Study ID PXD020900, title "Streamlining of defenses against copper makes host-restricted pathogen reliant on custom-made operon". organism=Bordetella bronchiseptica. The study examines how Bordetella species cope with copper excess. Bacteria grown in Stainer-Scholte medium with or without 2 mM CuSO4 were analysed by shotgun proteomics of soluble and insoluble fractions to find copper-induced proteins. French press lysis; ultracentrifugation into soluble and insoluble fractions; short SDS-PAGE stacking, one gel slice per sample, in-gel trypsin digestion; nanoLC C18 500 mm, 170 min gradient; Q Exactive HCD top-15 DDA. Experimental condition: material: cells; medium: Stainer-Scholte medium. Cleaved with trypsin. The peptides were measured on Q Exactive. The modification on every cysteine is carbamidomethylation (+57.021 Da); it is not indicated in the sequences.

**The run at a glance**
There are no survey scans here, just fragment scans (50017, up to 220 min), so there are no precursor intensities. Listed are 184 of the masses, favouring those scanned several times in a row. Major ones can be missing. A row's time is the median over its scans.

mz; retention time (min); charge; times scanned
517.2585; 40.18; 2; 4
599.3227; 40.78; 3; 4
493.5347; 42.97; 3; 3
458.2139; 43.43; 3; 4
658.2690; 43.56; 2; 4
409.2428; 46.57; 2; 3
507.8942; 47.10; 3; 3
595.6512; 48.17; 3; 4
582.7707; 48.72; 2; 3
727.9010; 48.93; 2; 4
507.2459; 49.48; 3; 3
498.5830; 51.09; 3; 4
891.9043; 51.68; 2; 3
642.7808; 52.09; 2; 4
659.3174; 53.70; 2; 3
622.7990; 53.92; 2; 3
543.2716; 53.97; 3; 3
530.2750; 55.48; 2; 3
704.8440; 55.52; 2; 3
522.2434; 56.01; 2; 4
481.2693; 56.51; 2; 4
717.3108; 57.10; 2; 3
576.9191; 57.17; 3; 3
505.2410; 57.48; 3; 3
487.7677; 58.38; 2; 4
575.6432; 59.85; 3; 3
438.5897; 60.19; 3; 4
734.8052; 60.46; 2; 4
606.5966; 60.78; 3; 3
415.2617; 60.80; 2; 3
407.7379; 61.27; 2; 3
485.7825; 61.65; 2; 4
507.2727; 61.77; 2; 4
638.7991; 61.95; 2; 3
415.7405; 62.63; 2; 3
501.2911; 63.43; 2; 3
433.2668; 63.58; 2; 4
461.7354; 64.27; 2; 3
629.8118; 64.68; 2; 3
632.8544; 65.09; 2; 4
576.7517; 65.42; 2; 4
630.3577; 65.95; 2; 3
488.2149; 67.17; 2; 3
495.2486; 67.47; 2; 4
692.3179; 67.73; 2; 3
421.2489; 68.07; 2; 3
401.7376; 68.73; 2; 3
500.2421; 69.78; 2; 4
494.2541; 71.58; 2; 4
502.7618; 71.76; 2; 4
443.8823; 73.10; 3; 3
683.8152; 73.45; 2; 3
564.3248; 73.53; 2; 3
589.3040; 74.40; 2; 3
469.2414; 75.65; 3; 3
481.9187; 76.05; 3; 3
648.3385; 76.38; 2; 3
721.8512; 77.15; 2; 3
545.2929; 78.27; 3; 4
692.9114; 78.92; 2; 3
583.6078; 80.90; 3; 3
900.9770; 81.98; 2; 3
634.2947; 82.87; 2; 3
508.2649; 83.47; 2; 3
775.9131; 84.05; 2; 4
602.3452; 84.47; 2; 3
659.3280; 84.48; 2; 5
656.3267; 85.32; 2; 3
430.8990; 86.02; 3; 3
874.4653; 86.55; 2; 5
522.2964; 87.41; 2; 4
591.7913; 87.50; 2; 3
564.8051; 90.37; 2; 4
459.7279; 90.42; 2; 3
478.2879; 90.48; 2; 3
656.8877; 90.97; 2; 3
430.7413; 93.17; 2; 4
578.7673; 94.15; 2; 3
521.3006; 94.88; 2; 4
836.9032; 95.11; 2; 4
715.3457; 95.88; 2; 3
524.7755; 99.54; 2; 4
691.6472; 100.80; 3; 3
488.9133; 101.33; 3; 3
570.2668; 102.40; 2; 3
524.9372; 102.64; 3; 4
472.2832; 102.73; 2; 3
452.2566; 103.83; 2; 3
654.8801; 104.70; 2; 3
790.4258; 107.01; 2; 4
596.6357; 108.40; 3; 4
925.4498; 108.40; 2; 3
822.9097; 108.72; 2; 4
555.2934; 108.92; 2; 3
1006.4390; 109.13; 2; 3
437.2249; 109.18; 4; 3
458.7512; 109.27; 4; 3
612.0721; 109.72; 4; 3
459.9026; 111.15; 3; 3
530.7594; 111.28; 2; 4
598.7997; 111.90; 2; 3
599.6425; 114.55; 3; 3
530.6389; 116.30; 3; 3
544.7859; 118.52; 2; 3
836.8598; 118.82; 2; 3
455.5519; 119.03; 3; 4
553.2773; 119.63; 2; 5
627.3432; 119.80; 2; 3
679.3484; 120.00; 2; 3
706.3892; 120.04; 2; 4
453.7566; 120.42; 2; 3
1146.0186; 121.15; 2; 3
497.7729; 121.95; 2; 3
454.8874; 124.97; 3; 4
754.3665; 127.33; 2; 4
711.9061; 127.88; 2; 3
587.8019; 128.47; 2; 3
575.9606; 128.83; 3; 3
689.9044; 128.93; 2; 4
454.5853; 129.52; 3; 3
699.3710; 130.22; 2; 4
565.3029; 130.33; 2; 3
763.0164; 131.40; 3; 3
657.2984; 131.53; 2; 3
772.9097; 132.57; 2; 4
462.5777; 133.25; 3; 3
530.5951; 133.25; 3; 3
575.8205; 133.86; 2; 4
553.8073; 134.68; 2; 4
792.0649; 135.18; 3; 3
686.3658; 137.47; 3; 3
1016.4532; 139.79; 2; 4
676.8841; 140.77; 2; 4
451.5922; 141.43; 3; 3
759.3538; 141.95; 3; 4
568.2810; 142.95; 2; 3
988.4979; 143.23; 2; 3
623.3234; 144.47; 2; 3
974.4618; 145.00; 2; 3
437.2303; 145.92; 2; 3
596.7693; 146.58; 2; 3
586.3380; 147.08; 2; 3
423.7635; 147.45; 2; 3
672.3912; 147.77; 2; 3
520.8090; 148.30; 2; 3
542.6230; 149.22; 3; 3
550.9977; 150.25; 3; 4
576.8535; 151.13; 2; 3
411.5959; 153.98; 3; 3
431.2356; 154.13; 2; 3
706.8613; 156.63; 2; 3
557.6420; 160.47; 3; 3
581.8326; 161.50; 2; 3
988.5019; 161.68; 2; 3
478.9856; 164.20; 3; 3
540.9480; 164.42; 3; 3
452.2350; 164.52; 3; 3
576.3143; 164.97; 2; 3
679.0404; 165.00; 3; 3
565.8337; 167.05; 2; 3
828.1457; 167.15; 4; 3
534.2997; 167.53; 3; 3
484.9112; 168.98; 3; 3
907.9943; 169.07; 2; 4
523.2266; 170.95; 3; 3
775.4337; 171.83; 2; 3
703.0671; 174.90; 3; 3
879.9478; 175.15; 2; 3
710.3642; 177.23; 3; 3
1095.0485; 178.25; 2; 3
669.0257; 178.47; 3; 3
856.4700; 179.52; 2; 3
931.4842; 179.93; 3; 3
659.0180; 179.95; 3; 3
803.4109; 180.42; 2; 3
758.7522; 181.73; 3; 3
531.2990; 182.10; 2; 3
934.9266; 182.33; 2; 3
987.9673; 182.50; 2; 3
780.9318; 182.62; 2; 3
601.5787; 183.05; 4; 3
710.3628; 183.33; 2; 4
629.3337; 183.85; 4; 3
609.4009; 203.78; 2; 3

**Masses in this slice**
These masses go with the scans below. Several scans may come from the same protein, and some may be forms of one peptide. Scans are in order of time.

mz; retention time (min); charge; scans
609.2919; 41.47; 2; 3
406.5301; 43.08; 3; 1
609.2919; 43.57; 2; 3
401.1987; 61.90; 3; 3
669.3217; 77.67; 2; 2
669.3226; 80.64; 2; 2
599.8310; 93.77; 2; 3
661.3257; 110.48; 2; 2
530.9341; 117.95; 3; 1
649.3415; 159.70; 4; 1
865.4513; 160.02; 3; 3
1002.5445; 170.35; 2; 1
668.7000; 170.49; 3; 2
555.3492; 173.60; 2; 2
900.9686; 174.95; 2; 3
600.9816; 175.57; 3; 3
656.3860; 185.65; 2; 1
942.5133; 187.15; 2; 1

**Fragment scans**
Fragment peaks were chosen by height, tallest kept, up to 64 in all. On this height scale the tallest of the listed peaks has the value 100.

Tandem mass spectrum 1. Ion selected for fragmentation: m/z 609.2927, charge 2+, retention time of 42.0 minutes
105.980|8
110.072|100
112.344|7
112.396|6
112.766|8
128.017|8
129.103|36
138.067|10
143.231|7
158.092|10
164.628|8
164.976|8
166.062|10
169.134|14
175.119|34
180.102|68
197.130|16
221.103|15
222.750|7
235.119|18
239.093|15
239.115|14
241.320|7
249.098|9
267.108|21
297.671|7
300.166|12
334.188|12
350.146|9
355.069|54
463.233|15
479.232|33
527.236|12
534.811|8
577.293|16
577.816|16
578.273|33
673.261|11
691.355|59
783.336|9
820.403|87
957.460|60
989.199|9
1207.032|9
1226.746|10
Interpretation: LM[Oxidation]HELCTAAR
Probability: 99%
Next best: nothing close
Source protein: 4-hydroxy-tetrahydrodipicolinate synthase (dapA_2, A0ABR4R9T3)
Peaks accounted for:
* 175.119 = y_1
* 578.273 = y_5
* 691.355 = y_6
* 820.403 = y_7
* 957.460 = y_8
* 479.232 = y_8 2+
* 527.236 = b_4
* 158.092 = y_1-NH3
* 300.166 = y_3-NH3
* 197.130 = b_2-CH4SO
* 334.188 = b_3-CH4SO
* 463.233 = b_4-CH4SO
* 577.293 = p-CH4SO 2+
* 239.115 = int(HE-CO)
* 249.098 = int(HE-H2O)
* 267.108 = int(HE)
* 110.072 = imm(H)

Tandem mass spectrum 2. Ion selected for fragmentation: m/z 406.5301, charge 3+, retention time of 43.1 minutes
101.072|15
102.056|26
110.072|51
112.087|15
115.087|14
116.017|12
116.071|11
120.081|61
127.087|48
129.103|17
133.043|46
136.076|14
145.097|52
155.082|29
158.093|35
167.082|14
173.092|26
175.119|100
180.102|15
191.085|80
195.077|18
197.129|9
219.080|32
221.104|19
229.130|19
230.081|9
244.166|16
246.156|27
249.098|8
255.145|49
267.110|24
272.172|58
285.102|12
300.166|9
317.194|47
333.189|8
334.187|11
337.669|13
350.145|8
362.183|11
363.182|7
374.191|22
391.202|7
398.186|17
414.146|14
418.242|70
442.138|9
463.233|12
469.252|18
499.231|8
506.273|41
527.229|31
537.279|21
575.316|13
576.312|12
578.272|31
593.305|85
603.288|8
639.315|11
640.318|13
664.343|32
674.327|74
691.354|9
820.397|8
The same neutral mass as scan 1, in a different charge state. Shared peaks include scan 1's b_4, y_1, y_5, y_6 and y_7.
Interpretation: LM[Oxidation]HELCTAAR
Probability: 99%
Next best: nothing close
Source protein: 4-hydroxy-tetrahydrodipicolinate synthase (dapA_2, A0ABR4R9T3)
Peaks accounted for:
* 175.119 = y_1
* 246.156 = y_2
* 317.194 = y_3
* 418.242 = y_4
* 578.272 = y_5
* 691.354 = y_6
* 820.397 = y_7
* 398.186 = b_3
* 527.229 = b_4
* 640.318 = b_5
* 158.093 = y_1-NH3
* 229.130 = y_2-NH3
* 300.166 = y_3-NH3
* 674.327 = y_6-NH3
* 337.669 = y_6-NH3 2+
* 197.129 = b_2-CH4SO
* 334.187 = b_3-CH4SO
* 463.233 = b_4-CH4SO
* 576.312 = b_5-CH4SO
* 499.231 = a_4
* 414.146 = int(M[Oxidation]HE)
* 102.056 = imm(E)
* 110.072 = imm(H)
* 112.087 = imm(R-NH3)
* 133.043 = imm(C(cam))

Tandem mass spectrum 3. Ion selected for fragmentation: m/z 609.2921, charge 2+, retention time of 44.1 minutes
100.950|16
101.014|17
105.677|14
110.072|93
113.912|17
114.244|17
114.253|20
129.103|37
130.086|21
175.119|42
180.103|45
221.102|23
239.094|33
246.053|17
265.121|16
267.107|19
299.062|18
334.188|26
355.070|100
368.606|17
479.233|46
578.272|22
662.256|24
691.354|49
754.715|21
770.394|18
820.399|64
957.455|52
Same neutral mass as scan 2, at another charge. Shared peaks include that scan's y_1, y_5, y_6 and y_7.
Interpretation: LM[Oxidation]HELCTAAR
Probability: 99%
Next best: nothing close
Source protein: 4-hydroxy-tetrahydrodipicolinate synthase (dapA_2, A0ABR4R9T3)
Peaks accounted for:
* 175.119 = y_1
* 578.272 = y_5
* 691.354 = y_6
* 820.399 = y_7
* 957.455 = y_8
* 479.233 = y_8 2+
* 334.188 = b_3-CH4SO
* 267.107 = int(HE)
* 110.072 = imm(H)

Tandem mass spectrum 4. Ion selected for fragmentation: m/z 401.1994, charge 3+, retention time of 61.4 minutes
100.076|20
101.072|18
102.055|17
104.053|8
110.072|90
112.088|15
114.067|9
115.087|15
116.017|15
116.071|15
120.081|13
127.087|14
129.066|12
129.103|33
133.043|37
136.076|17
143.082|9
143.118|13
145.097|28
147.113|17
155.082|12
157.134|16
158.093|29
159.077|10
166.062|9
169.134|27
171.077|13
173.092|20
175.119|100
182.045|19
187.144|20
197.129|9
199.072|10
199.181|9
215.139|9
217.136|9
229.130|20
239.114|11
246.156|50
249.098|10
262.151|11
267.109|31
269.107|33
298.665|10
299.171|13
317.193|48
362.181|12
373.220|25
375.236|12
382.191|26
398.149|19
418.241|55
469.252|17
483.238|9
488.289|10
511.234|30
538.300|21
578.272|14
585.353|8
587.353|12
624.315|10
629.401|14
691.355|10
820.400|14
Against scan 2, this peptide measures about 15.99 Da lighter. Recurring here: scan 2's y_1, y_2, y_3, y_4, y_5, y_6 and y_7. Shifted by that mass: that scan's b_3 to 382.191, b_4 to 511.234, b_5 to 624.315.
Interpretation: LMHELCTAAR
Probability: 99%
Next best: nothing close
Source protein: 4-hydroxy-tetrahydrodipicolinate synthase (dapA_2, A0ABR4R9T3)
Peaks accounted for:
* 175.119 = y_1
* 246.156 = y_2
* 317.193 = y_3
* 418.241 = y_4
* 578.272 = y_5
* 691.355 = y_6
* 820.400 = y_7
* 382.191 = b_3
* 511.234 = b_4
* 624.315 = b_5
* 158.093 = y_1-NH3
* 229.130 = y_2-NH3
* 217.136 = a_2
* 483.238 = a_4
* 398.149 = int(MHE)
* 102.055 = imm(E)
* 104.053 = imm(M)
* 110.072 = imm(H)
* 112.088 = imm(R-NH3)
* 133.043 = imm(C(cam))

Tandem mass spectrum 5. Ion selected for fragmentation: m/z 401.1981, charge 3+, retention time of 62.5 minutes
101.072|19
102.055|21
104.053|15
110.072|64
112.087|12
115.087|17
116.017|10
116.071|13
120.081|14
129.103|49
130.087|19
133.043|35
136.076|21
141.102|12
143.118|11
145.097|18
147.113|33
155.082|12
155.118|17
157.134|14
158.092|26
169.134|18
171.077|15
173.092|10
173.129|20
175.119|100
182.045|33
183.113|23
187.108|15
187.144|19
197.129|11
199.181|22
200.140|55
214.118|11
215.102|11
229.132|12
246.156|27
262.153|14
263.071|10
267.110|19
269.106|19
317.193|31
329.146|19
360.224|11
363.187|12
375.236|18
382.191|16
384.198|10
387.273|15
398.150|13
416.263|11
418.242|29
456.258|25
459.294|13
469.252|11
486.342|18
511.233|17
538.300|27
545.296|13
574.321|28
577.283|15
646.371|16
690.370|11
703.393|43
The same precursor as scan 4. Recurring here: scan 4's b_3, b_4, y_1, y_2, y_3 and y_4.
Interpretation: LMHELCTAAR
Probability: 99%
Next best: nothing close
Source protein: 4-hydroxy-tetrahydrodipicolinate synthase (dapA_2, A0ABR4R9T3)
Peaks accounted for:
* 175.119 = y_1
* 246.156 = y_2
* 317.193 = y_3
* 418.242 = y_4
* 382.191 = b_3
* 511.233 = b_4
* 158.092 = y_1-NH3
* 229.132 = y_2-NH3
* 398.150 = int(MHE)
* 102.055 = imm(E)
* 104.053 = imm(M)
* 110.072 = imm(H)
* 112.087 = imm(R-NH3)
* 133.043 = imm(C(cam))

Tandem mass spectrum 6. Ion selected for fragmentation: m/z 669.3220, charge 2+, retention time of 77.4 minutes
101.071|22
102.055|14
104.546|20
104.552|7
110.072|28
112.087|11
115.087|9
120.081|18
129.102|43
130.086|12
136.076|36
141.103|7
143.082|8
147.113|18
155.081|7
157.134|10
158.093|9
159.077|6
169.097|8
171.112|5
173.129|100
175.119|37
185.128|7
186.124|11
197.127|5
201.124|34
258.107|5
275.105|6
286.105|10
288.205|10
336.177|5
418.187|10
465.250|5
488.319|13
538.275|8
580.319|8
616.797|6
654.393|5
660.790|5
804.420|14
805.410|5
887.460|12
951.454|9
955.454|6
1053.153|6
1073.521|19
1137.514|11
Interpretation: TVADM[Oxidation]SNDTVLR
Probability: 99%
Next best: nothing close
Source protein: 4-hydroxy-tetrahydrodipicolinate synthase (dapA_2, A0ABR4R9T3)
Peaks accounted for:
* 175.119 = y_1
* 288.205 = y_2
* 488.319 = y_4
* 804.420 = y_7
* 951.454 = y_8
* 1137.514 = y_10
* 201.124 = b_2
* 158.093 = y_1-NH3
* 887.460 = y_8-CH4SO
* 1073.521 = y_10-CH4SO
* 173.129 = a_2
* 112.087 = imm(R-NH3)

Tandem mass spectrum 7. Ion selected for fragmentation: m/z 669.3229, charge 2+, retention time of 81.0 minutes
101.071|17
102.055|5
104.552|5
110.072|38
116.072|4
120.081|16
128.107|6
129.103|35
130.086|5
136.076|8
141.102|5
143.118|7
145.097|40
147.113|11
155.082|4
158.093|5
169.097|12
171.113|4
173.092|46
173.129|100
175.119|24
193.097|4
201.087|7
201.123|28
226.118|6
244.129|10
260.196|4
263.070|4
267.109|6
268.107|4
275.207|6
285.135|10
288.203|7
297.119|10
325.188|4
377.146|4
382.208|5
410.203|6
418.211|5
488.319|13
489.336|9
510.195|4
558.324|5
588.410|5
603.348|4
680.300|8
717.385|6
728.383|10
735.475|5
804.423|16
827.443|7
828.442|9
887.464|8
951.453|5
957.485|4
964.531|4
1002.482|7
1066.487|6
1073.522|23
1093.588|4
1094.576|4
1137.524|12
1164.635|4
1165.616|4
The same precursor as scan 6, but 4 min later. Shared peaks include that scan's b_2, y_1, y_2, y_4, y_7, y_8 and y_10.
Interpretation: TVADM[Oxidation]SNDTVLR
Probability: 99%
Next best: nothing close
Source protein: 4-hydroxy-tetrahydrodipicolinate synthase (dapA_2, A0ABR4R9T3)
Peaks accounted for:
* 175.119 = y_1
* 288.203 = y_2
* 488.319 = y_4
* 603.348 = y_5
* 717.385 = y_6
* 804.423 = y_7
* 951.453 = y_8
* 1066.487 = y_9
* 1137.524 = y_10
* 201.123 = b_2
* 158.093 = y_1-NH3
* 887.464 = y_8-CH4SO
* 1002.482 = y_9-CH4SO
* 1073.522 = y_10-CH4SO
* 173.129 = a_2

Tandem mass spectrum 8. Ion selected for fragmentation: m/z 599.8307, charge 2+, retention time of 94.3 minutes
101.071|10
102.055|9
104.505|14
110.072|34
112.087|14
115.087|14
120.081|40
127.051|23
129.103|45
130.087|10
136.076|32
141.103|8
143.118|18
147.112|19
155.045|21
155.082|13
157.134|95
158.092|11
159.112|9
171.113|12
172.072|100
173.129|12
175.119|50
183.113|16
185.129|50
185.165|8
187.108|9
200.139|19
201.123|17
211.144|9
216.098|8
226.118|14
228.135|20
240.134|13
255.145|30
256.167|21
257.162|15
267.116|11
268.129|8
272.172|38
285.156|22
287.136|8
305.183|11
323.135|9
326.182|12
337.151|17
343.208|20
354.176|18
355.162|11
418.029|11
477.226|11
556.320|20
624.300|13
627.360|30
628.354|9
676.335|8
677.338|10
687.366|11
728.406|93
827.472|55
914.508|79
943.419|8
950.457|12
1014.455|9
Interpretation: GNISVTANVAPR
Probability: 99%
Next best: nothing close
Source protein: 4-hydroxy-tetrahydrodipicolinate synthase (dapA_2, A0ABR4R9T3)
Peaks accounted for:
* 175.119 = y_1
* 272.172 = y_2
* 343.208 = y_3
* 556.320 = y_5
* 627.360 = y_6
* 728.406 = y_7
* 827.472 = y_8
* 914.508 = y_9
* 172.072 = b_2
* 285.156 = b_3
* 158.092 = y_1-NH3
* 255.145 = y_2-NH3
* 326.182 = y_3-NH3
* 155.045 = b_2-NH3
* 268.129 = b_3-NH3
* 354.176 = b_4-H2O
* 355.162 = b_4-NH3
* 257.162 = a_3
* 143.118 = int(VA-CO)
* 159.112 = int(SV-CO)
* 171.113 = int(VA)
* 173.129 = int(IS-CO)
* 183.113 = int(IS-H2O)
* 187.108 = int(SV)
* 200.139 = int(NI-CO)
* 201.123 = int(IS)
* 228.135 = int(NI)
* 287.136 = int(TAN)
* 112.087 = imm(R-NH3)
Another precursor seems to contribute: AIAATM[Oxidation]FGDASK [z=2] - y_1 147.112, b_2 185.129, b_3 256.167, y_3 305.183, y_6 624.300, y_9 943.419, y_10 1014.455

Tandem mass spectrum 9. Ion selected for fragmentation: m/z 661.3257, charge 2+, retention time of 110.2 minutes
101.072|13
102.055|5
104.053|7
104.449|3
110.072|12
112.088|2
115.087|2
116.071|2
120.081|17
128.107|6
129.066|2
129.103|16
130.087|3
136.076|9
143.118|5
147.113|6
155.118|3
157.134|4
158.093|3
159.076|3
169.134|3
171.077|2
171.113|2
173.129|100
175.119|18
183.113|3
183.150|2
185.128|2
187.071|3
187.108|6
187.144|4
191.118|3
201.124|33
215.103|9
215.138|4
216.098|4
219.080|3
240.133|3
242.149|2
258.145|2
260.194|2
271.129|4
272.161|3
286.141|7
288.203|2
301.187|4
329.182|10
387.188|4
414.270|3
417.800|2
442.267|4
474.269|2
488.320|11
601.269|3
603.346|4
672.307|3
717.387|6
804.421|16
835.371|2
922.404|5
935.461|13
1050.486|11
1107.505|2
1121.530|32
Relative to scan 6, the neutral mass is about 15.99 Da lighter. Shared peaks include scan 6's b_2, y_1, y_2, y_4 and y_7. Shifted by that mass: that scan's y_8 to 935.461, y_10 to 1121.530.
Interpretation: TVADMSNDTVLR
Probability: 99%
Next best: nothing close
Source protein: 4-hydroxy-tetrahydrodipicolinate synthase (dapA_2, A0ABR4R9T3)
Peaks accounted for:
* 175.119 = y_1
* 288.203 = y_2
* 488.320 = y_4
* 603.346 = y_5
* 717.387 = y_6
* 804.421 = y_7
* 935.461 = y_8
* 1050.486 = y_9
* 1121.530 = y_10
* 201.124 = b_2
* 272.161 = b_3
* 387.188 = b_4
* 158.093 = y_1-NH3
* 183.113 = b_2-H2O
* 173.129 = a_2
* 143.118 = int(VA-CO)
* 159.076 = int(AD-CO)
* 171.113 = int(VA)
* 187.071 = int(AD)
* 219.080 = int(MS)
* 286.141 = int(VAD)
* 104.053 = imm(M)
* 112.088 = imm(R-NH3)

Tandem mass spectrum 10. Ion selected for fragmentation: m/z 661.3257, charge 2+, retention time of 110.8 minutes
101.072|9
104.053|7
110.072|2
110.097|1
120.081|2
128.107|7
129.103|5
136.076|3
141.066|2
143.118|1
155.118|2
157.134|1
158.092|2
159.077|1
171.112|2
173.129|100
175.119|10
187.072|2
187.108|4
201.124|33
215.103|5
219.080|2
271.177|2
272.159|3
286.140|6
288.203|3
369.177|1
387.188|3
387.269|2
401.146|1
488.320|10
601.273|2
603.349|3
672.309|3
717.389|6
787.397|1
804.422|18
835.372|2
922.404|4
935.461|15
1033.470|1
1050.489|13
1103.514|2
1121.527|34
The same precursor as scan 9. The peaks in common include that scan's y_2, y_4, y_5, y_6, y_7, y_8, y_9 and y_10.
Interpretation: TVADMSNDTVLR
Probability: 99%
Next best: nothing close
Source protein: 4-hydroxy-tetrahydrodipicolinate synthase (dapA_2, A0ABR4R9T3)
Peaks accounted for:
* 175.119 = y_1
* 288.203 = y_2
* 387.269 = y_3
* 488.320 = y_4
* 603.349 = y_5
* 717.389 = y_6
* 804.422 = y_7
* 935.461 = y_8
* 1050.489 = y_9
* 1121.527 = y_10
* 201.124 = b_2
* 272.159 = b_3
* 387.188 = b_4
* 158.092 = y_1-NH3
* 271.177 = y_2-NH3
* 787.397 = y_7-NH3
* 1033.470 = y_9-NH3
* 1103.514 = y_10-H2O
* 369.177 = b_4-H2O
* 173.129 = a_2
* 143.118 = int(VA-CO)
* 159.077 = int(AD-CO)
* 171.112 = int(VA)
* 187.072 = int(AD)
* 219.080 = int(MS)
* 286.140 = int(VAD)
* 104.053 = imm(M)

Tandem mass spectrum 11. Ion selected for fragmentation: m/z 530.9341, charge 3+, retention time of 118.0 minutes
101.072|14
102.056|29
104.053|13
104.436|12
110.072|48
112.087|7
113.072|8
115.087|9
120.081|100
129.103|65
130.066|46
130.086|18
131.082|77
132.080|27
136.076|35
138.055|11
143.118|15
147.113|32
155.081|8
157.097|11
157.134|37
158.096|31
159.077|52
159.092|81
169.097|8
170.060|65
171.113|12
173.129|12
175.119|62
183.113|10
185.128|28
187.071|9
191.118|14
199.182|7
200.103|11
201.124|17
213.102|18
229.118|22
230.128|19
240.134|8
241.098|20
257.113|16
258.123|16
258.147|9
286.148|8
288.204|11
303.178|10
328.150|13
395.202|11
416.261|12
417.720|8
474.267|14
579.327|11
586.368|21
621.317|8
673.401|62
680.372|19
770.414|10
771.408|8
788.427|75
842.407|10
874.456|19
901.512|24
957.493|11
Interpretation: WALAQM[Oxidation]GHTALGYR
Probability: 90%
Next best: nothing close
Source protein: 4-hydroxy-tetrahydrodipicolinate synthase (dapA_2, A0ABR4R9T3)
Peaks accounted for:
* 175.119 = y_1
* 395.202 = y_3
* 579.327 = y_5
* 680.372 = y_6
* 874.456 = y_8
* 258.123 = b_2
* 957.493 = y_9-CH4SO
* 230.128 = a_2
* 101.072 = imm(Q)
* 104.053 = imm(M)
* 110.072 = imm(H)
* 112.087 = imm(R-NH3)
* 136.076 = imm(Y)
* 159.092 = imm(W)

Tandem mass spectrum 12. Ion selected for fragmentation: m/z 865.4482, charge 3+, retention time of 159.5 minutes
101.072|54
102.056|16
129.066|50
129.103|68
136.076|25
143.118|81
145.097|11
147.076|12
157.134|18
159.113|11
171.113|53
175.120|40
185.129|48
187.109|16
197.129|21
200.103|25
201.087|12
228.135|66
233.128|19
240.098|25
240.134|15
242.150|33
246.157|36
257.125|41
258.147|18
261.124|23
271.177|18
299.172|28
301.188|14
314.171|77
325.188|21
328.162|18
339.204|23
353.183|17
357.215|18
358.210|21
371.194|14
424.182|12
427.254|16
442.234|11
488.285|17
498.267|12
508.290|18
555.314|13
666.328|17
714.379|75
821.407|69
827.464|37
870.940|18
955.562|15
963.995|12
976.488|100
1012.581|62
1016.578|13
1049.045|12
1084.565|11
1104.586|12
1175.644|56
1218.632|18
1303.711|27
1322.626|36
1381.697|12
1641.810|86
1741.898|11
Interpretation: AVGAQAGLSVVPYYNKPNQEGIYR
Probability: 99%
Next best: nothing close
Source protein: 4-hydroxy-tetrahydrodipicolinate synthase (dapA_2, A0ABR4R9T3)
Peaks accounted for:
* 175.120 = y_1
* 508.290 = y_4
* 976.488 = y_8
* 1104.586 = y_9
* 1218.632 = y_10
* 1381.697 = y_11
* 1641.810 = y_13
* 821.407 = y_13 2+
* 870.940 = y_14 2+
* 963.995 = y_16 2+
* 1049.045 = y_18 2+
* 1084.565 = y_19 2+
* 171.113 = b_2
* 228.135 = b_3
* 299.172 = b_4
* 498.267 = b_6
* 143.118 = a_2
* 271.177 = a_4
* 240.134 = int(GLS-H2O)
* 242.150 = int(AGL)
* 257.125 = int(GAQ)
* 258.147 = int(GLS)
* 328.162 = int(GAQA)
* 357.215 = int(GLSV)
* 666.328 = int(PYYNK)
* 101.072 = imm(Q)
* 102.056 = imm(E)
* 136.076 = imm(Y)

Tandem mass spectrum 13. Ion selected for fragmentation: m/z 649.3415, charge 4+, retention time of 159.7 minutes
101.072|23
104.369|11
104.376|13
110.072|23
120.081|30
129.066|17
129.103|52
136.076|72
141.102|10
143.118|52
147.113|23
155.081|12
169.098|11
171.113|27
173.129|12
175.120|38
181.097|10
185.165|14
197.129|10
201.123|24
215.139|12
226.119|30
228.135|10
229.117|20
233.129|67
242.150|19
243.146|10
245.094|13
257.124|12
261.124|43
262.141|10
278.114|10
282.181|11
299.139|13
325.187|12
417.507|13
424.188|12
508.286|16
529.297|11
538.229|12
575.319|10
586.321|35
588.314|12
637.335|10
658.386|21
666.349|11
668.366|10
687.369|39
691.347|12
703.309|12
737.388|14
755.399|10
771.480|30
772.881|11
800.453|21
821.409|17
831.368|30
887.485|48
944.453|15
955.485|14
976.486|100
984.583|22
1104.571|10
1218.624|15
The same neutral mass as scan 12, at another charge and at about the same time. Recurring here: scan 12's b_2, b_3, y_1, y_4, y_8, y_9, y_10 and y_13 2+.
Interpretation: AVGAQAGLSVVPYYNKPNQEGIYR
Probability: 99%
Next best: nothing close
Source protein: 4-hydroxy-tetrahydrodipicolinate synthase (dapA_2, A0ABR4R9T3)
Peaks accounted for:
* 175.120 = y_1
* 508.286 = y_4
* 637.335 = y_5
* 976.486 = y_8
* 1104.571 = y_9
* 1218.624 = y_10
* 691.347 = y_11 2+
* 772.881 = y_12 2+
* 821.409 = y_13 2+
* 171.113 = b_2
* 228.135 = b_3
* 668.366 = b_8
* 755.399 = b_9
* 955.485 = y_16-NH3 2+
* 737.388 = b_9-H2O
* 143.118 = a_2
* 242.150 = int(AGL)
* 257.124 = int(GAQ)
* 424.188 = int(PYY)
* 538.229 = int(PYYN)
* 101.072 = imm(Q)
* 136.076 = imm(Y)

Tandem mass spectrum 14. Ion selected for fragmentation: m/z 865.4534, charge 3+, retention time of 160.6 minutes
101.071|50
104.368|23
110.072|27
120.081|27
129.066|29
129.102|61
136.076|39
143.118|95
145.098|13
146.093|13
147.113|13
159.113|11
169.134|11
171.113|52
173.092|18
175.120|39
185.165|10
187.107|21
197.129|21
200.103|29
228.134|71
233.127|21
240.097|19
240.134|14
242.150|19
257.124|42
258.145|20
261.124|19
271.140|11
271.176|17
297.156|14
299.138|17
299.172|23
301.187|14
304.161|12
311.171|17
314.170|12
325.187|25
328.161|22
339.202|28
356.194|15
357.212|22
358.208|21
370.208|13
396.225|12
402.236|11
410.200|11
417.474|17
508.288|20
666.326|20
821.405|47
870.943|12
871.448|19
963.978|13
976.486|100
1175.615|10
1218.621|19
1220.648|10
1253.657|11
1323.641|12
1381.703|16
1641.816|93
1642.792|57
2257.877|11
The same neutral mass as scan 13, at another charge. Shared peaks include scan 13's b_2, b_3, y_1, y_4, y_8, y_10 and y_13 2+.
Interpretation: AVGAQAGLSVVPYYNKPNQEGIYR
Probability: 90%
Next best: nothing close
Source protein: 4-hydroxy-tetrahydrodipicolinate synthase (dapA_2, A0ABR4R9T3)
Peaks accounted for:
* 175.120 = y_1
* 508.288 = y_4
* 976.486 = y_8
* 1218.621 = y_10
* 1381.703 = y_11
* 1641.816 = y_13
* 821.405 = y_13 2+
* 870.943 = y_14 2+
* 963.978 = y_16 2+
* 171.113 = b_2
* 228.134 = b_3
* 299.172 = b_4
* 1175.615 = y_21-NH3 2+
* 1253.657 = y_23-NH3 2+
* 410.200 = b_5-NH3
* 143.118 = a_2
* 271.176 = a_4
* 129.066 = int(GA)
* 159.113 = int(SV-CO)
* 169.134 = int(VP-CO)
* 187.107 = int(SV)
* 197.129 = int(VP)
* 200.103 = int(AQ)
* 233.127 = int(PY-CO)
* 240.134 = int(GLS-H2O)
* 242.150 = int(AGL)
* 257.124 = int(GAQ)
* 258.145 = int(GLS)
* 261.124 = int(PY)
* 271.140 = int(AQA)
* 328.161 = int(GAQA)
* 356.194 = int(VGAQ)
* 357.212 = int(GLSV)
* 370.208 = int(QAGL)
* 666.326 = int(PYYNK)
* 101.071 = imm(Q)
* 136.076 = imm(Y)
* 871.448 = y_14 2+ iso1

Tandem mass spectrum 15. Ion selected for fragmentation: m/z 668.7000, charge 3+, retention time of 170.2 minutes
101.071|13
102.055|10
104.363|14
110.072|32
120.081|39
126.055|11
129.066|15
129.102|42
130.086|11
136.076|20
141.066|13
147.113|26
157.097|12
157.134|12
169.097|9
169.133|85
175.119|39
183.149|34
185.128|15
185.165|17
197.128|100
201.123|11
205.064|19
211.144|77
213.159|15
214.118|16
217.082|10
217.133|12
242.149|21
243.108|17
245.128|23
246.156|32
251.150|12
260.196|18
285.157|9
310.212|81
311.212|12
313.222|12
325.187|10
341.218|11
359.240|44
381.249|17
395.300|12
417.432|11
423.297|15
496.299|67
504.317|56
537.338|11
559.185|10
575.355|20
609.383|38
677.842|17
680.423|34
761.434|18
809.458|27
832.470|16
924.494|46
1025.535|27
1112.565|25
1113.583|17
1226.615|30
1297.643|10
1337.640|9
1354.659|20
Interpretation: IPVIAGVGANSTDEAIHLAR
Probability: 99%
Next best: nothing close
Source protein: 4-hydroxy-tetrahydrodipicolinate synthase (dapA_2, A0ABR4R9T3)
Peaks accounted for:
* 175.119 = y_1
* 246.156 = y_2
* 359.240 = y_3
* 496.299 = y_4
* 609.383 = y_5
* 680.423 = y_6
* 809.458 = y_7
* 924.494 = y_8
* 1025.535 = y_9
* 1112.565 = y_10
* 1226.615 = y_11
* 1297.643 = y_12
* 1354.659 = y_13
* 677.842 = y_13 2+
* 211.144 = b_2
* 310.212 = b_3
* 423.297 = b_4
* 1337.640 = y_13-NH3
* 183.149 = a_2
* 395.300 = a_4
* 101.071 = int(AG-CO)
* 129.066 = int(AG)
* 129.102 = int(GV-CO)
* 157.097 = int(GV)
* 157.134 = int(IA-CO)
* 169.133 = int(PV-CO)
* 185.128 = int(IA)
* 185.165 = int(VI-CO)
* 197.128 = int(PV)
* 213.159 = int(VI)
* 214.118 = int(GVG)
* 217.082 = int(TD)
* 242.149 = int(IAG)
* 243.108 = int(GAN)
* 251.150 = int(IH)
* 285.157 = int(AGVG)
* 341.218 = int(VIAG)
* 381.249 = int(PVIA)
* 537.338 = int(PVIAGV)
* 102.055 = imm(E)
* 110.072 = imm(H)
Another precursor seems to contribute: M[Oxidation]GDNAAWAPFIK [z=2] - y_1 147.113, b_2 205.064, y_2 260.196, y_4 504.317, y_5 575.355, y_6 761.434, y_7 832.470

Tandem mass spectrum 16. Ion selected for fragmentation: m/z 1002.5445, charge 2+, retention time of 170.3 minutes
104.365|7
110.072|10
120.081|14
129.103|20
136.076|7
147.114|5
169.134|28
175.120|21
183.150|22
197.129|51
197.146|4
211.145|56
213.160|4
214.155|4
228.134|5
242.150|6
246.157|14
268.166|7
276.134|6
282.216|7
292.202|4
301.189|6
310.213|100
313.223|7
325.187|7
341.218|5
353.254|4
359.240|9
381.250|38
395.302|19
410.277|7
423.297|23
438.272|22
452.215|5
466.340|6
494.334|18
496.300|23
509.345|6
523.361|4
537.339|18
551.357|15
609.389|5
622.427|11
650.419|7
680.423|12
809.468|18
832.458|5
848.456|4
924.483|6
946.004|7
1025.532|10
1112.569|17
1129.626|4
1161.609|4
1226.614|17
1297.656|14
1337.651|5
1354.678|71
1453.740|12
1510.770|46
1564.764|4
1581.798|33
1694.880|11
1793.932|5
The same neutral mass as scan 15, at another charge and at about the same time. Shared peaks include that scan's y_6, y_7, y_8, y_9, y_10, y_11, y_12 and y_13.
Interpretation: IPVIAGVGANSTDEAIHLAR
Probability: 99%
Next best: nothing close
Source protein: 4-hydroxy-tetrahydrodipicolinate synthase (dapA_2, A0ABR4R9T3)
Peaks accounted for:
* 175.120 = y_1
* 246.157 = y_2
* 359.240 = y_3
* 496.300 = y_4
* 609.389 = y_5
* 680.423 = y_6
* 809.468 = y_7
* 924.483 = y_8
* 1025.532 = y_9
* 1112.569 = y_10
* 1226.614 = y_11
* 1297.656 = y_12
* 1354.678 = y_13
* 1453.740 = y_14
* 1510.770 = y_15
* 1581.798 = y_16
* 1694.880 = y_17
* 1793.932 = y_18
* 946.004 = y_19 2+
* 211.145 = b_2
* 310.213 = b_3
* 423.297 = b_4
* 494.334 = b_5
* 551.357 = b_6
* 650.419 = b_7
* 1337.651 = y_13-NH3
* 1564.764 = y_16-NH3
* 292.202 = b_3-H2O
* 183.150 = a_2
* 282.216 = a_3
* 395.302 = a_4
* 466.340 = a_5
* 523.361 = a_6
* 622.427 = a_7
* 169.134 = int(PV-CO)
* 197.129 = int(PV)
* 213.160 = int(VI)
* 228.134 = int(AGV)
* 242.150 = int(IAG)
* 341.218 = int(VIAG)
* 381.250 = int(PVIA)
* 438.272 = int(PVIAG)
* 537.339 = int(PVIAGV)
* 110.072 = imm(H)

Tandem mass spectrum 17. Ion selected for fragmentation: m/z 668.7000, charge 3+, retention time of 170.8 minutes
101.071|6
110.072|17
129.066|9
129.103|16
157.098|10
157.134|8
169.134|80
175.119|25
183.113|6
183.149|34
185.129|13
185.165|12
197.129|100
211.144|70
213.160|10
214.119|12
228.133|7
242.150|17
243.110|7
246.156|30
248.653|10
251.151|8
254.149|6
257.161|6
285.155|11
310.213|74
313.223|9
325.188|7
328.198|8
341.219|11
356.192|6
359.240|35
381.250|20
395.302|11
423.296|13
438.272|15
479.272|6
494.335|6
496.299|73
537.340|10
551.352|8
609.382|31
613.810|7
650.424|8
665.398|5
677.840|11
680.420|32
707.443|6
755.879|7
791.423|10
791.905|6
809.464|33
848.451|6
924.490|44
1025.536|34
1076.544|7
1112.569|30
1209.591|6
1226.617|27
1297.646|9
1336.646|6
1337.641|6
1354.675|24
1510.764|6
Same precursor as scan 15. Recurring here: scan 15's y_7, y_8, y_9, y_10, y_11, y_12, y_13 and y_13 2+.
Interpretation: IPVIAGVGANSTDEAIHLAR
Probability: 99%
Next best: nothing close
Source protein: 4-hydroxy-tetrahydrodipicolinate synthase (dapA_2, A0ABR4R9T3)
Peaks accounted for:
* 175.119 = y_1
* 246.156 = y_2
* 359.240 = y_3
* 496.299 = y_4
* 248.653 = y_4 2+
* 609.382 = y_5
* 680.420 = y_6
* 809.464 = y_7
* 924.490 = y_8
* 1025.536 = y_9
* 1112.569 = y_10
* 1226.617 = y_11
* 613.810 = y_11 2+
* 1297.646 = y_12
* 1354.675 = y_13
* 677.840 = y_13 2+
* 1510.764 = y_15
* 755.879 = y_15 2+
* 211.144 = b_2
* 310.213 = b_3
* 423.296 = b_4
* 494.335 = b_5
* 551.352 = b_6
* 650.424 = b_7
* 707.443 = b_8
* 479.272 = y_4-NH3
* 1209.591 = y_11-NH3
* 1337.641 = y_13-NH3
* 183.149 = a_2
* 395.302 = a_4
* 101.071 = int(AG-CO)
* 129.066 = int(AG)
* 129.103 = int(GV-CO)
* 157.098 = int(GV)
* 157.134 = int(IA-CO)
* 169.134 = int(PV-CO)
* 185.129 = int(IA)
* 185.165 = int(VI-CO)
* 197.129 = int(PV)
* 213.160 = int(VI)
* 214.119 = int(GVG)
* 228.133 = int(AGV)
* 242.150 = int(IAG)
* 243.110 = int(GAN)
* 251.151 = int(IH)
* 285.155 = int(AGVG)
* 341.219 = int(VIAG)
* 381.250 = int(PVIA)
* 438.272 = int(PVIAG)
* 537.340 = int(PVIAGV)
* 110.072 = imm(H)

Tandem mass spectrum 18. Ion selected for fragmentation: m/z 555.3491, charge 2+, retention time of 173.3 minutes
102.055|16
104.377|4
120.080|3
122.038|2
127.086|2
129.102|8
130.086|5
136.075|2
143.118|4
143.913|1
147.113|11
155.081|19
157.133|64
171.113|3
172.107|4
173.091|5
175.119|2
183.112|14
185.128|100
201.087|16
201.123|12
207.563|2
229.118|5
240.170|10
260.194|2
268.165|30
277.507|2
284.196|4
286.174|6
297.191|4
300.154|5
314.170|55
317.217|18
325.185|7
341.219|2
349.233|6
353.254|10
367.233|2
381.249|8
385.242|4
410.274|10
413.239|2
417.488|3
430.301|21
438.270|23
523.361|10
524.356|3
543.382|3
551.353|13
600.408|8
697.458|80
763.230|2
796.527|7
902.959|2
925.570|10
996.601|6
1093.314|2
Interpretation: LAEVPGIIGIK
Probability: 99%
Next best: nothing close
Source protein: 4-hydroxy-tetrahydrodipicolinate synthase (dapA_2, A0ABR4R9T3)
Peaks accounted for:
* 147.113 = y_1
* 260.194 = y_2
* 317.217 = y_3
* 430.301 = y_4
* 543.382 = y_5
* 600.408 = y_6
* 697.458 = y_7
* 349.233 = y_7 2+
* 796.527 = y_8
* 925.570 = y_9
* 996.601 = y_10
* 185.128 = b_2
* 314.170 = b_3
* 413.239 = b_4
* 129.102 = y_1-H2O
* 130.086 = y_1-NH3
* 157.133 = a_2
* 286.174 = a_3
* 385.242 = a_4
* 127.086 = int(PG-CO)
* 143.118 = int(GI-CO)
* 155.081 = int(PG)
* 171.113 = int(GI)
* 173.091 = int(AE-CO)
* 201.087 = int(AE)
* 201.123 = int(EV-CO)
* 229.118 = int(EV)
* 268.165 = int(PGI)
* 284.196 = int(GII)
* 300.154 = int(AEV)
* 341.219 = int(GIIG)
* 367.233 = int(VPGI)
* 381.249 = int(PGII)
* 438.270 = int(PGIIG)
* 551.353 = int(PGIIGI)
* 102.055 = imm(E)

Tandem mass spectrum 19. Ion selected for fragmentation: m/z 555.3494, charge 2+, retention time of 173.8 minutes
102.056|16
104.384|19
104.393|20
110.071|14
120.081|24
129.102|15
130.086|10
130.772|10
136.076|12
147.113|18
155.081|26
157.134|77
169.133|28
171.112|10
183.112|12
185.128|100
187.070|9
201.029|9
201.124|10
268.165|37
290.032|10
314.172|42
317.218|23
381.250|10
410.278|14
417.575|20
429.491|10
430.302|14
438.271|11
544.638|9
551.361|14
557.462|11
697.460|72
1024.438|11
Same precursor as scan 18. Shared peaks include that scan's b_2, b_3, y_1, y_3, y_4 and y_7.
Interpretation: LAEVPGIIGIK
Probability: 99%
Next best: nothing close
Source protein: 4-hydroxy-tetrahydrodipicolinate synthase (dapA_2, A0ABR4R9T3)
Peaks accounted for:
* 147.113 = y_1
* 317.218 = y_3
* 430.302 = y_4
* 697.460 = y_7
* 185.128 = b_2
* 314.172 = b_3
* 129.102 = y_1-H2O
* 130.086 = y_1-NH3
* 157.134 = a_2
* 155.081 = int(PG)
* 171.112 = int(GI)
* 268.165 = int(PGI)
* 381.250 = int(PGII)
* 438.271 = int(PGIIG)
* 102.056 = imm(E)

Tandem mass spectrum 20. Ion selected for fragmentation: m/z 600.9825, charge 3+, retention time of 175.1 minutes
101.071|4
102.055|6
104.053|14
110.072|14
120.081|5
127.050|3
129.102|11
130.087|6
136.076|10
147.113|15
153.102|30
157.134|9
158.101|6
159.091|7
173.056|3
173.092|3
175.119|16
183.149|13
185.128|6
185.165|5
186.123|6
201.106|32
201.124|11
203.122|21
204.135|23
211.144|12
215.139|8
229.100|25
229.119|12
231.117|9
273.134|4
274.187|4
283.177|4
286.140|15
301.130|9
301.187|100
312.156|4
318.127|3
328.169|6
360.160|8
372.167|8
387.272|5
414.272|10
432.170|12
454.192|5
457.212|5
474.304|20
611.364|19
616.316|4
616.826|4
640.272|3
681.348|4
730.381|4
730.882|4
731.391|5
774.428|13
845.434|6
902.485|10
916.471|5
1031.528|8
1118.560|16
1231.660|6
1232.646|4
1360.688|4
Interpretation: LPMVELSEQYHSLVR
Probability: 99%
Next best: nothing close
Source protein: 4-hydroxy-tetrahydrodipicolinate synthase (dapA_2, A0ABR4R9T3)
Peaks accounted for:
* 175.119 = y_1
* 274.187 = y_2
* 387.272 = y_3
* 474.304 = y_4
* 611.364 = y_5
* 774.428 = y_6
* 902.485 = y_7
* 1031.528 = y_8
* 1118.560 = y_9
* 1360.688 = y_11
* 730.381 = y_12 2+
* 211.144 = b_2
* 183.149 = a_2
* 328.169 = int(PMV)
* 360.160 = int(MVE)
* 457.212 = int(PMVE)
* 101.071 = imm(Q)
* 102.055 = imm(E)
* 104.053 = imm(M)
* 110.072 = imm(H)
* 136.076 = imm(Y)
* 730.882 = y_12 2+ iso1

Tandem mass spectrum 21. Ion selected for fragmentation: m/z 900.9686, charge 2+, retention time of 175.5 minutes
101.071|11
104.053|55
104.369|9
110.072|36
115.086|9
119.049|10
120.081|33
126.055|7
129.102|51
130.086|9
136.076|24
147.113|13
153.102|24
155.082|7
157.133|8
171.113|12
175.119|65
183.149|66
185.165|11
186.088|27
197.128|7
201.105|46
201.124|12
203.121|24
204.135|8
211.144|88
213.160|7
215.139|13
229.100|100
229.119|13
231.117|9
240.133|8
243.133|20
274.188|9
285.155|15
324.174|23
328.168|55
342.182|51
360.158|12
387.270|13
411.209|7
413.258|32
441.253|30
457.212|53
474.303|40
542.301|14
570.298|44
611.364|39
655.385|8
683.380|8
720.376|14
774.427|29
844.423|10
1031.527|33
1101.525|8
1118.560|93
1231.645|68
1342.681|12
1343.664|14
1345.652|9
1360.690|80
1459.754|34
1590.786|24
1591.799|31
The same neutral mass as scan 20, in a different charge state and at about the same time. Shared peaks include scan 20's y_2, y_3, y_4, y_5, y_6, y_8, y_9 and y_11.
Interpretation: LPMVELSEQYHSLVR
Probability: 99%
Next best: nothing close
Source protein: 4-hydroxy-tetrahydrodipicolinate synthase (dapA_2, A0ABR4R9T3)
Peaks accounted for:
* 175.119 = y_1
* 274.188 = y_2
* 387.270 = y_3
* 474.303 = y_4
* 611.364 = y_5
* 774.427 = y_6
* 1031.527 = y_8
* 1118.560 = y_9
* 1231.645 = y_10
* 1360.690 = y_11
* 1459.754 = y_12
* 1590.786 = y_13
* 844.423 = y_14 2+
* 211.144 = b_2
* 342.182 = b_3
* 441.253 = b_4
* 570.298 = b_5
* 683.380 = b_6
* 1101.525 = y_9-NH3
* 1342.681 = y_11-H2O
* 1343.664 = y_11-NH3
* 324.174 = b_3-H2O
* 183.149 = a_2
* 413.258 = a_4
* 542.301 = a_5
* 655.385 = a_6
* 185.165 = int(LV-CO)
* 201.105 = int(PM-CO)
* 201.124 = int(LS)
* 203.121 = int(MV-CO)
* 213.160 = int(LV)
* 215.139 = int(EL-CO)
* 229.100 = int(PM)
* 229.119 = int(VE)
* 231.117 = int(MV)
* 243.133 = int(EL)
* 328.168 = int(PMV)
* 360.158 = int(MVE)
* 457.212 = int(PMVE)
* 101.071 = imm(Q)
* 104.053 = imm(M)
* 110.072 = imm(H)
* 136.076 = imm(Y)
* 1591.799 = y_13 iso1

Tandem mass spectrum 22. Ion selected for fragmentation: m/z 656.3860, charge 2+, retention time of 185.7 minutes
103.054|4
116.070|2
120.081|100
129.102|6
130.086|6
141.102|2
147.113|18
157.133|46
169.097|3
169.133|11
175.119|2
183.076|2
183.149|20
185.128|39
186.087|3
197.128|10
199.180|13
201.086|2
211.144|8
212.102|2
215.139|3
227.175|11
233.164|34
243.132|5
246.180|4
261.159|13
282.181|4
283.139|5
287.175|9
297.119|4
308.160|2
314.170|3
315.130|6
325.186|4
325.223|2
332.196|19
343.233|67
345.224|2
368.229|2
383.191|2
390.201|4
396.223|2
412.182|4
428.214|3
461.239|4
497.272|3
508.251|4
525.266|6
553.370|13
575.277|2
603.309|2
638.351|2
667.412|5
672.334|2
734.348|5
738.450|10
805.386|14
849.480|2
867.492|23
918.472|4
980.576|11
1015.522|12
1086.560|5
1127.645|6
Interpretation: ALFIEANPIPVK
Probability: 99%
Next best: nothing close
Source protein: 4-hydroxy-tetrahydrodipicolinate synthase (dapA_2, A0ABR4R9T3)
Peaks accounted for:
* 147.113 = y_1
* 246.180 = y_2
* 343.233 = y_3
* 553.370 = y_5
* 667.412 = y_6
* 738.450 = y_7
* 867.492 = y_8
* 980.576 = y_9
* 1127.645 = y_10
* 185.128 = b_2
* 332.196 = b_3
* 129.102 = y_1-H2O
* 130.086 = y_1-NH3
* 325.223 = y_3-H2O
* 849.480 = y_8-H2O
* 157.133 = a_2
* 169.133 = int(PV-CO)
* 183.076 = int(EA-H2O)
* 183.149 = int(PI-CO)
* 186.087 = int(AN)
* 197.128 = int(PV)
* 201.086 = int(EA)
* 211.144 = int(PI)
* 212.102 = int(NP)
* 215.139 = int(IE-CO)
* 233.164 = int(LF-CO)
* 243.132 = int(IE)
* 261.159 = int(LF)
* 283.139 = int(ANP)
* 297.119 = int(EAN-H2O)
* 314.170 = int(IEA)
* 315.130 = int(EAN)
* 325.186 = int(NPI)
* 390.201 = int(FIE)
* 396.223 = int(ANPI)
* 412.182 = int(EANP)
* 428.214 = int(IEAN)
* 461.239 = int(FIEA)
* 120.081 = imm(F)
Another precursor seems to contribute: LLAPIAMEEGLR [z=2] - y_1 175.119, b_2 227.175, y_3 345.224, y_5 603.309, y_6 734.348, y_7 805.386, y_8 918.472, y_9 1015.522, y_10 1086.560

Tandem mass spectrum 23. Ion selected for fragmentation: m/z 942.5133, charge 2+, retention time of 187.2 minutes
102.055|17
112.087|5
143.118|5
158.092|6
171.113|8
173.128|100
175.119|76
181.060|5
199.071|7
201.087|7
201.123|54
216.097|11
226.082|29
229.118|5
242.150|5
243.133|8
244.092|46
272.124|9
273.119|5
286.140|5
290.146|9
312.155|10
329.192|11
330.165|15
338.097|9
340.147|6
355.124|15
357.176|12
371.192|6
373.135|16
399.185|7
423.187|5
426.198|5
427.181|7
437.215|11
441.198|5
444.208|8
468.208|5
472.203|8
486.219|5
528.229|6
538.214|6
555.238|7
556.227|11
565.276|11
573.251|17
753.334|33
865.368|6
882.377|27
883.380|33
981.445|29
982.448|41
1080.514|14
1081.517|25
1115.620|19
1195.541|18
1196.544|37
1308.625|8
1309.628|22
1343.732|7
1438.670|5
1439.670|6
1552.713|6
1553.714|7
Interpretation: AVAEAVDLPTVLYNVPGR
Probability: 90%
Next best: nothing close
Source protein: 4-hydroxy-tetrahydrodipicolinate synthase (dapA_2, A0ABR4R9T3)
Peaks accounted for:
* 175.119 = y_1
* 329.192 = y_3
* 1115.620 = y_10
* 1343.732 = y_12
* 171.113 = b_2
* 242.150 = b_3
* 371.192 = b_4
* 158.092 = y_1-NH3
* 143.118 = a_2
* 102.055 = imm(E)
* 112.087 = imm(R-NH3)
Another precursor seems to contribute: SLENELDVVEGMQFDR [z=2] - b_2 201.123, y_2 290.146, b_3 330.165, y_3 437.215, b_4 444.208, y_4 565.276, b_5 573.251, y_6 753.334, y_7 882.377, y_8 981.445, y_9 1080.514, y_10 1195.541, y_11 1308.625

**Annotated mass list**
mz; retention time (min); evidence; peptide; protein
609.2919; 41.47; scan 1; LM[Oxidation]HELCTAAR; 4-hydroxy-tetrahydrodipicolinate synthase (A0ABR4R9T3)
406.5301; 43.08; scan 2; LM[Oxidation]HELCTAAR; 4-hydroxy-tetrahydrodipicolinate synthase (A0ABR4R9T3)
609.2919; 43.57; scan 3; LM[Oxidation]HELCTAAR; 4-hydroxy-tetrahydrodipicolinate synthase (A0ABR4R9T3)
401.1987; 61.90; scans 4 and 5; LMHELCTAAR; 4-hydroxy-tetrahydrodipicolinate synthase (A0ABR4R9T3)
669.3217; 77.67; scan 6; TVADM[Oxidation]SNDTVLR; 4-hydroxy-tetrahydrodipicolinate synthase (A0ABR4R9T3)
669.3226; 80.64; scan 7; TVADM[Oxidation]SNDTVLR; 4-hydroxy-tetrahydrodipicolinate synthase (A0ABR4R9T3)
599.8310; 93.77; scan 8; GNISVTANVAPR; 4-hydroxy-tetrahydrodipicolinate synthase (A0ABR4R9T3)
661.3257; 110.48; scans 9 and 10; TVADMSNDTVLR; 4-hydroxy-tetrahydrodipicolinate synthase (A0ABR4R9T3)
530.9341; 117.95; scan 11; WALAQM[Oxidation]GHTALGYR; 4-hydroxy-tetrahydrodipicolinate synthase (A0ABR4R9T3)
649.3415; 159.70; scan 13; AVGAQAGLSVVPYYNKPNQEGIYR; 4-hydroxy-tetrahydrodipicolinate synthase (A0ABR4R9T3)
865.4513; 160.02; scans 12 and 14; AVGAQAGLSVVPYYNKPNQEGIYR; 4-hydroxy-tetrahydrodipicolinate synthase (A0ABR4R9T3)
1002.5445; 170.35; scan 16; IPVIAGVGANSTDEAIHLAR; 4-hydroxy-tetrahydrodipicolinate synthase (A0ABR4R9T3)
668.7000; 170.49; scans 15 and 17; IPVIAGVGANSTDEAIHLAR; 4-hydroxy-tetrahydrodipicolinate synthase (A0ABR4R9T3)
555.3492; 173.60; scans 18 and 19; LAEVPGIIGIK; 4-hydroxy-tetrahydrodipicolinate synthase (A0ABR4R9T3)
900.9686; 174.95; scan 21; LPMVELSEQYHSLVR; 4-hydroxy-tetrahydrodipicolinate synthase (A0ABR4R9T3)
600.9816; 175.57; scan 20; LPMVELSEQYHSLVR; 4-hydroxy-tetrahydrodipicolinate synthase (A0ABR4R9T3)
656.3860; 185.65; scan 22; ALFIEANPIPVK; 4-hydroxy-tetrahydrodipicolinate synthase (A0ABR4R9T3)
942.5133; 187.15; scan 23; AVAEAVDLPTVLYNVPGR; 4-hydroxy-tetrahydrodipicolinate synthase (A0ABR4R9T3)

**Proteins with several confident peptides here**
- Scans 1, 2, 3, 4, 5, 6, 7, 8, 9, 10, 11, 12, 13, 14, 15, 16, 17, 18, 19, 20, 21, 22 and 23: 10 peptides of 4-hydroxy-tetrahydrodipicolinate synthase (dapA_2, A0ABR4R9T3). These scans cover residues 96-115, 119-142, 146-186, 226-247 and 267-307 of its 316 residues.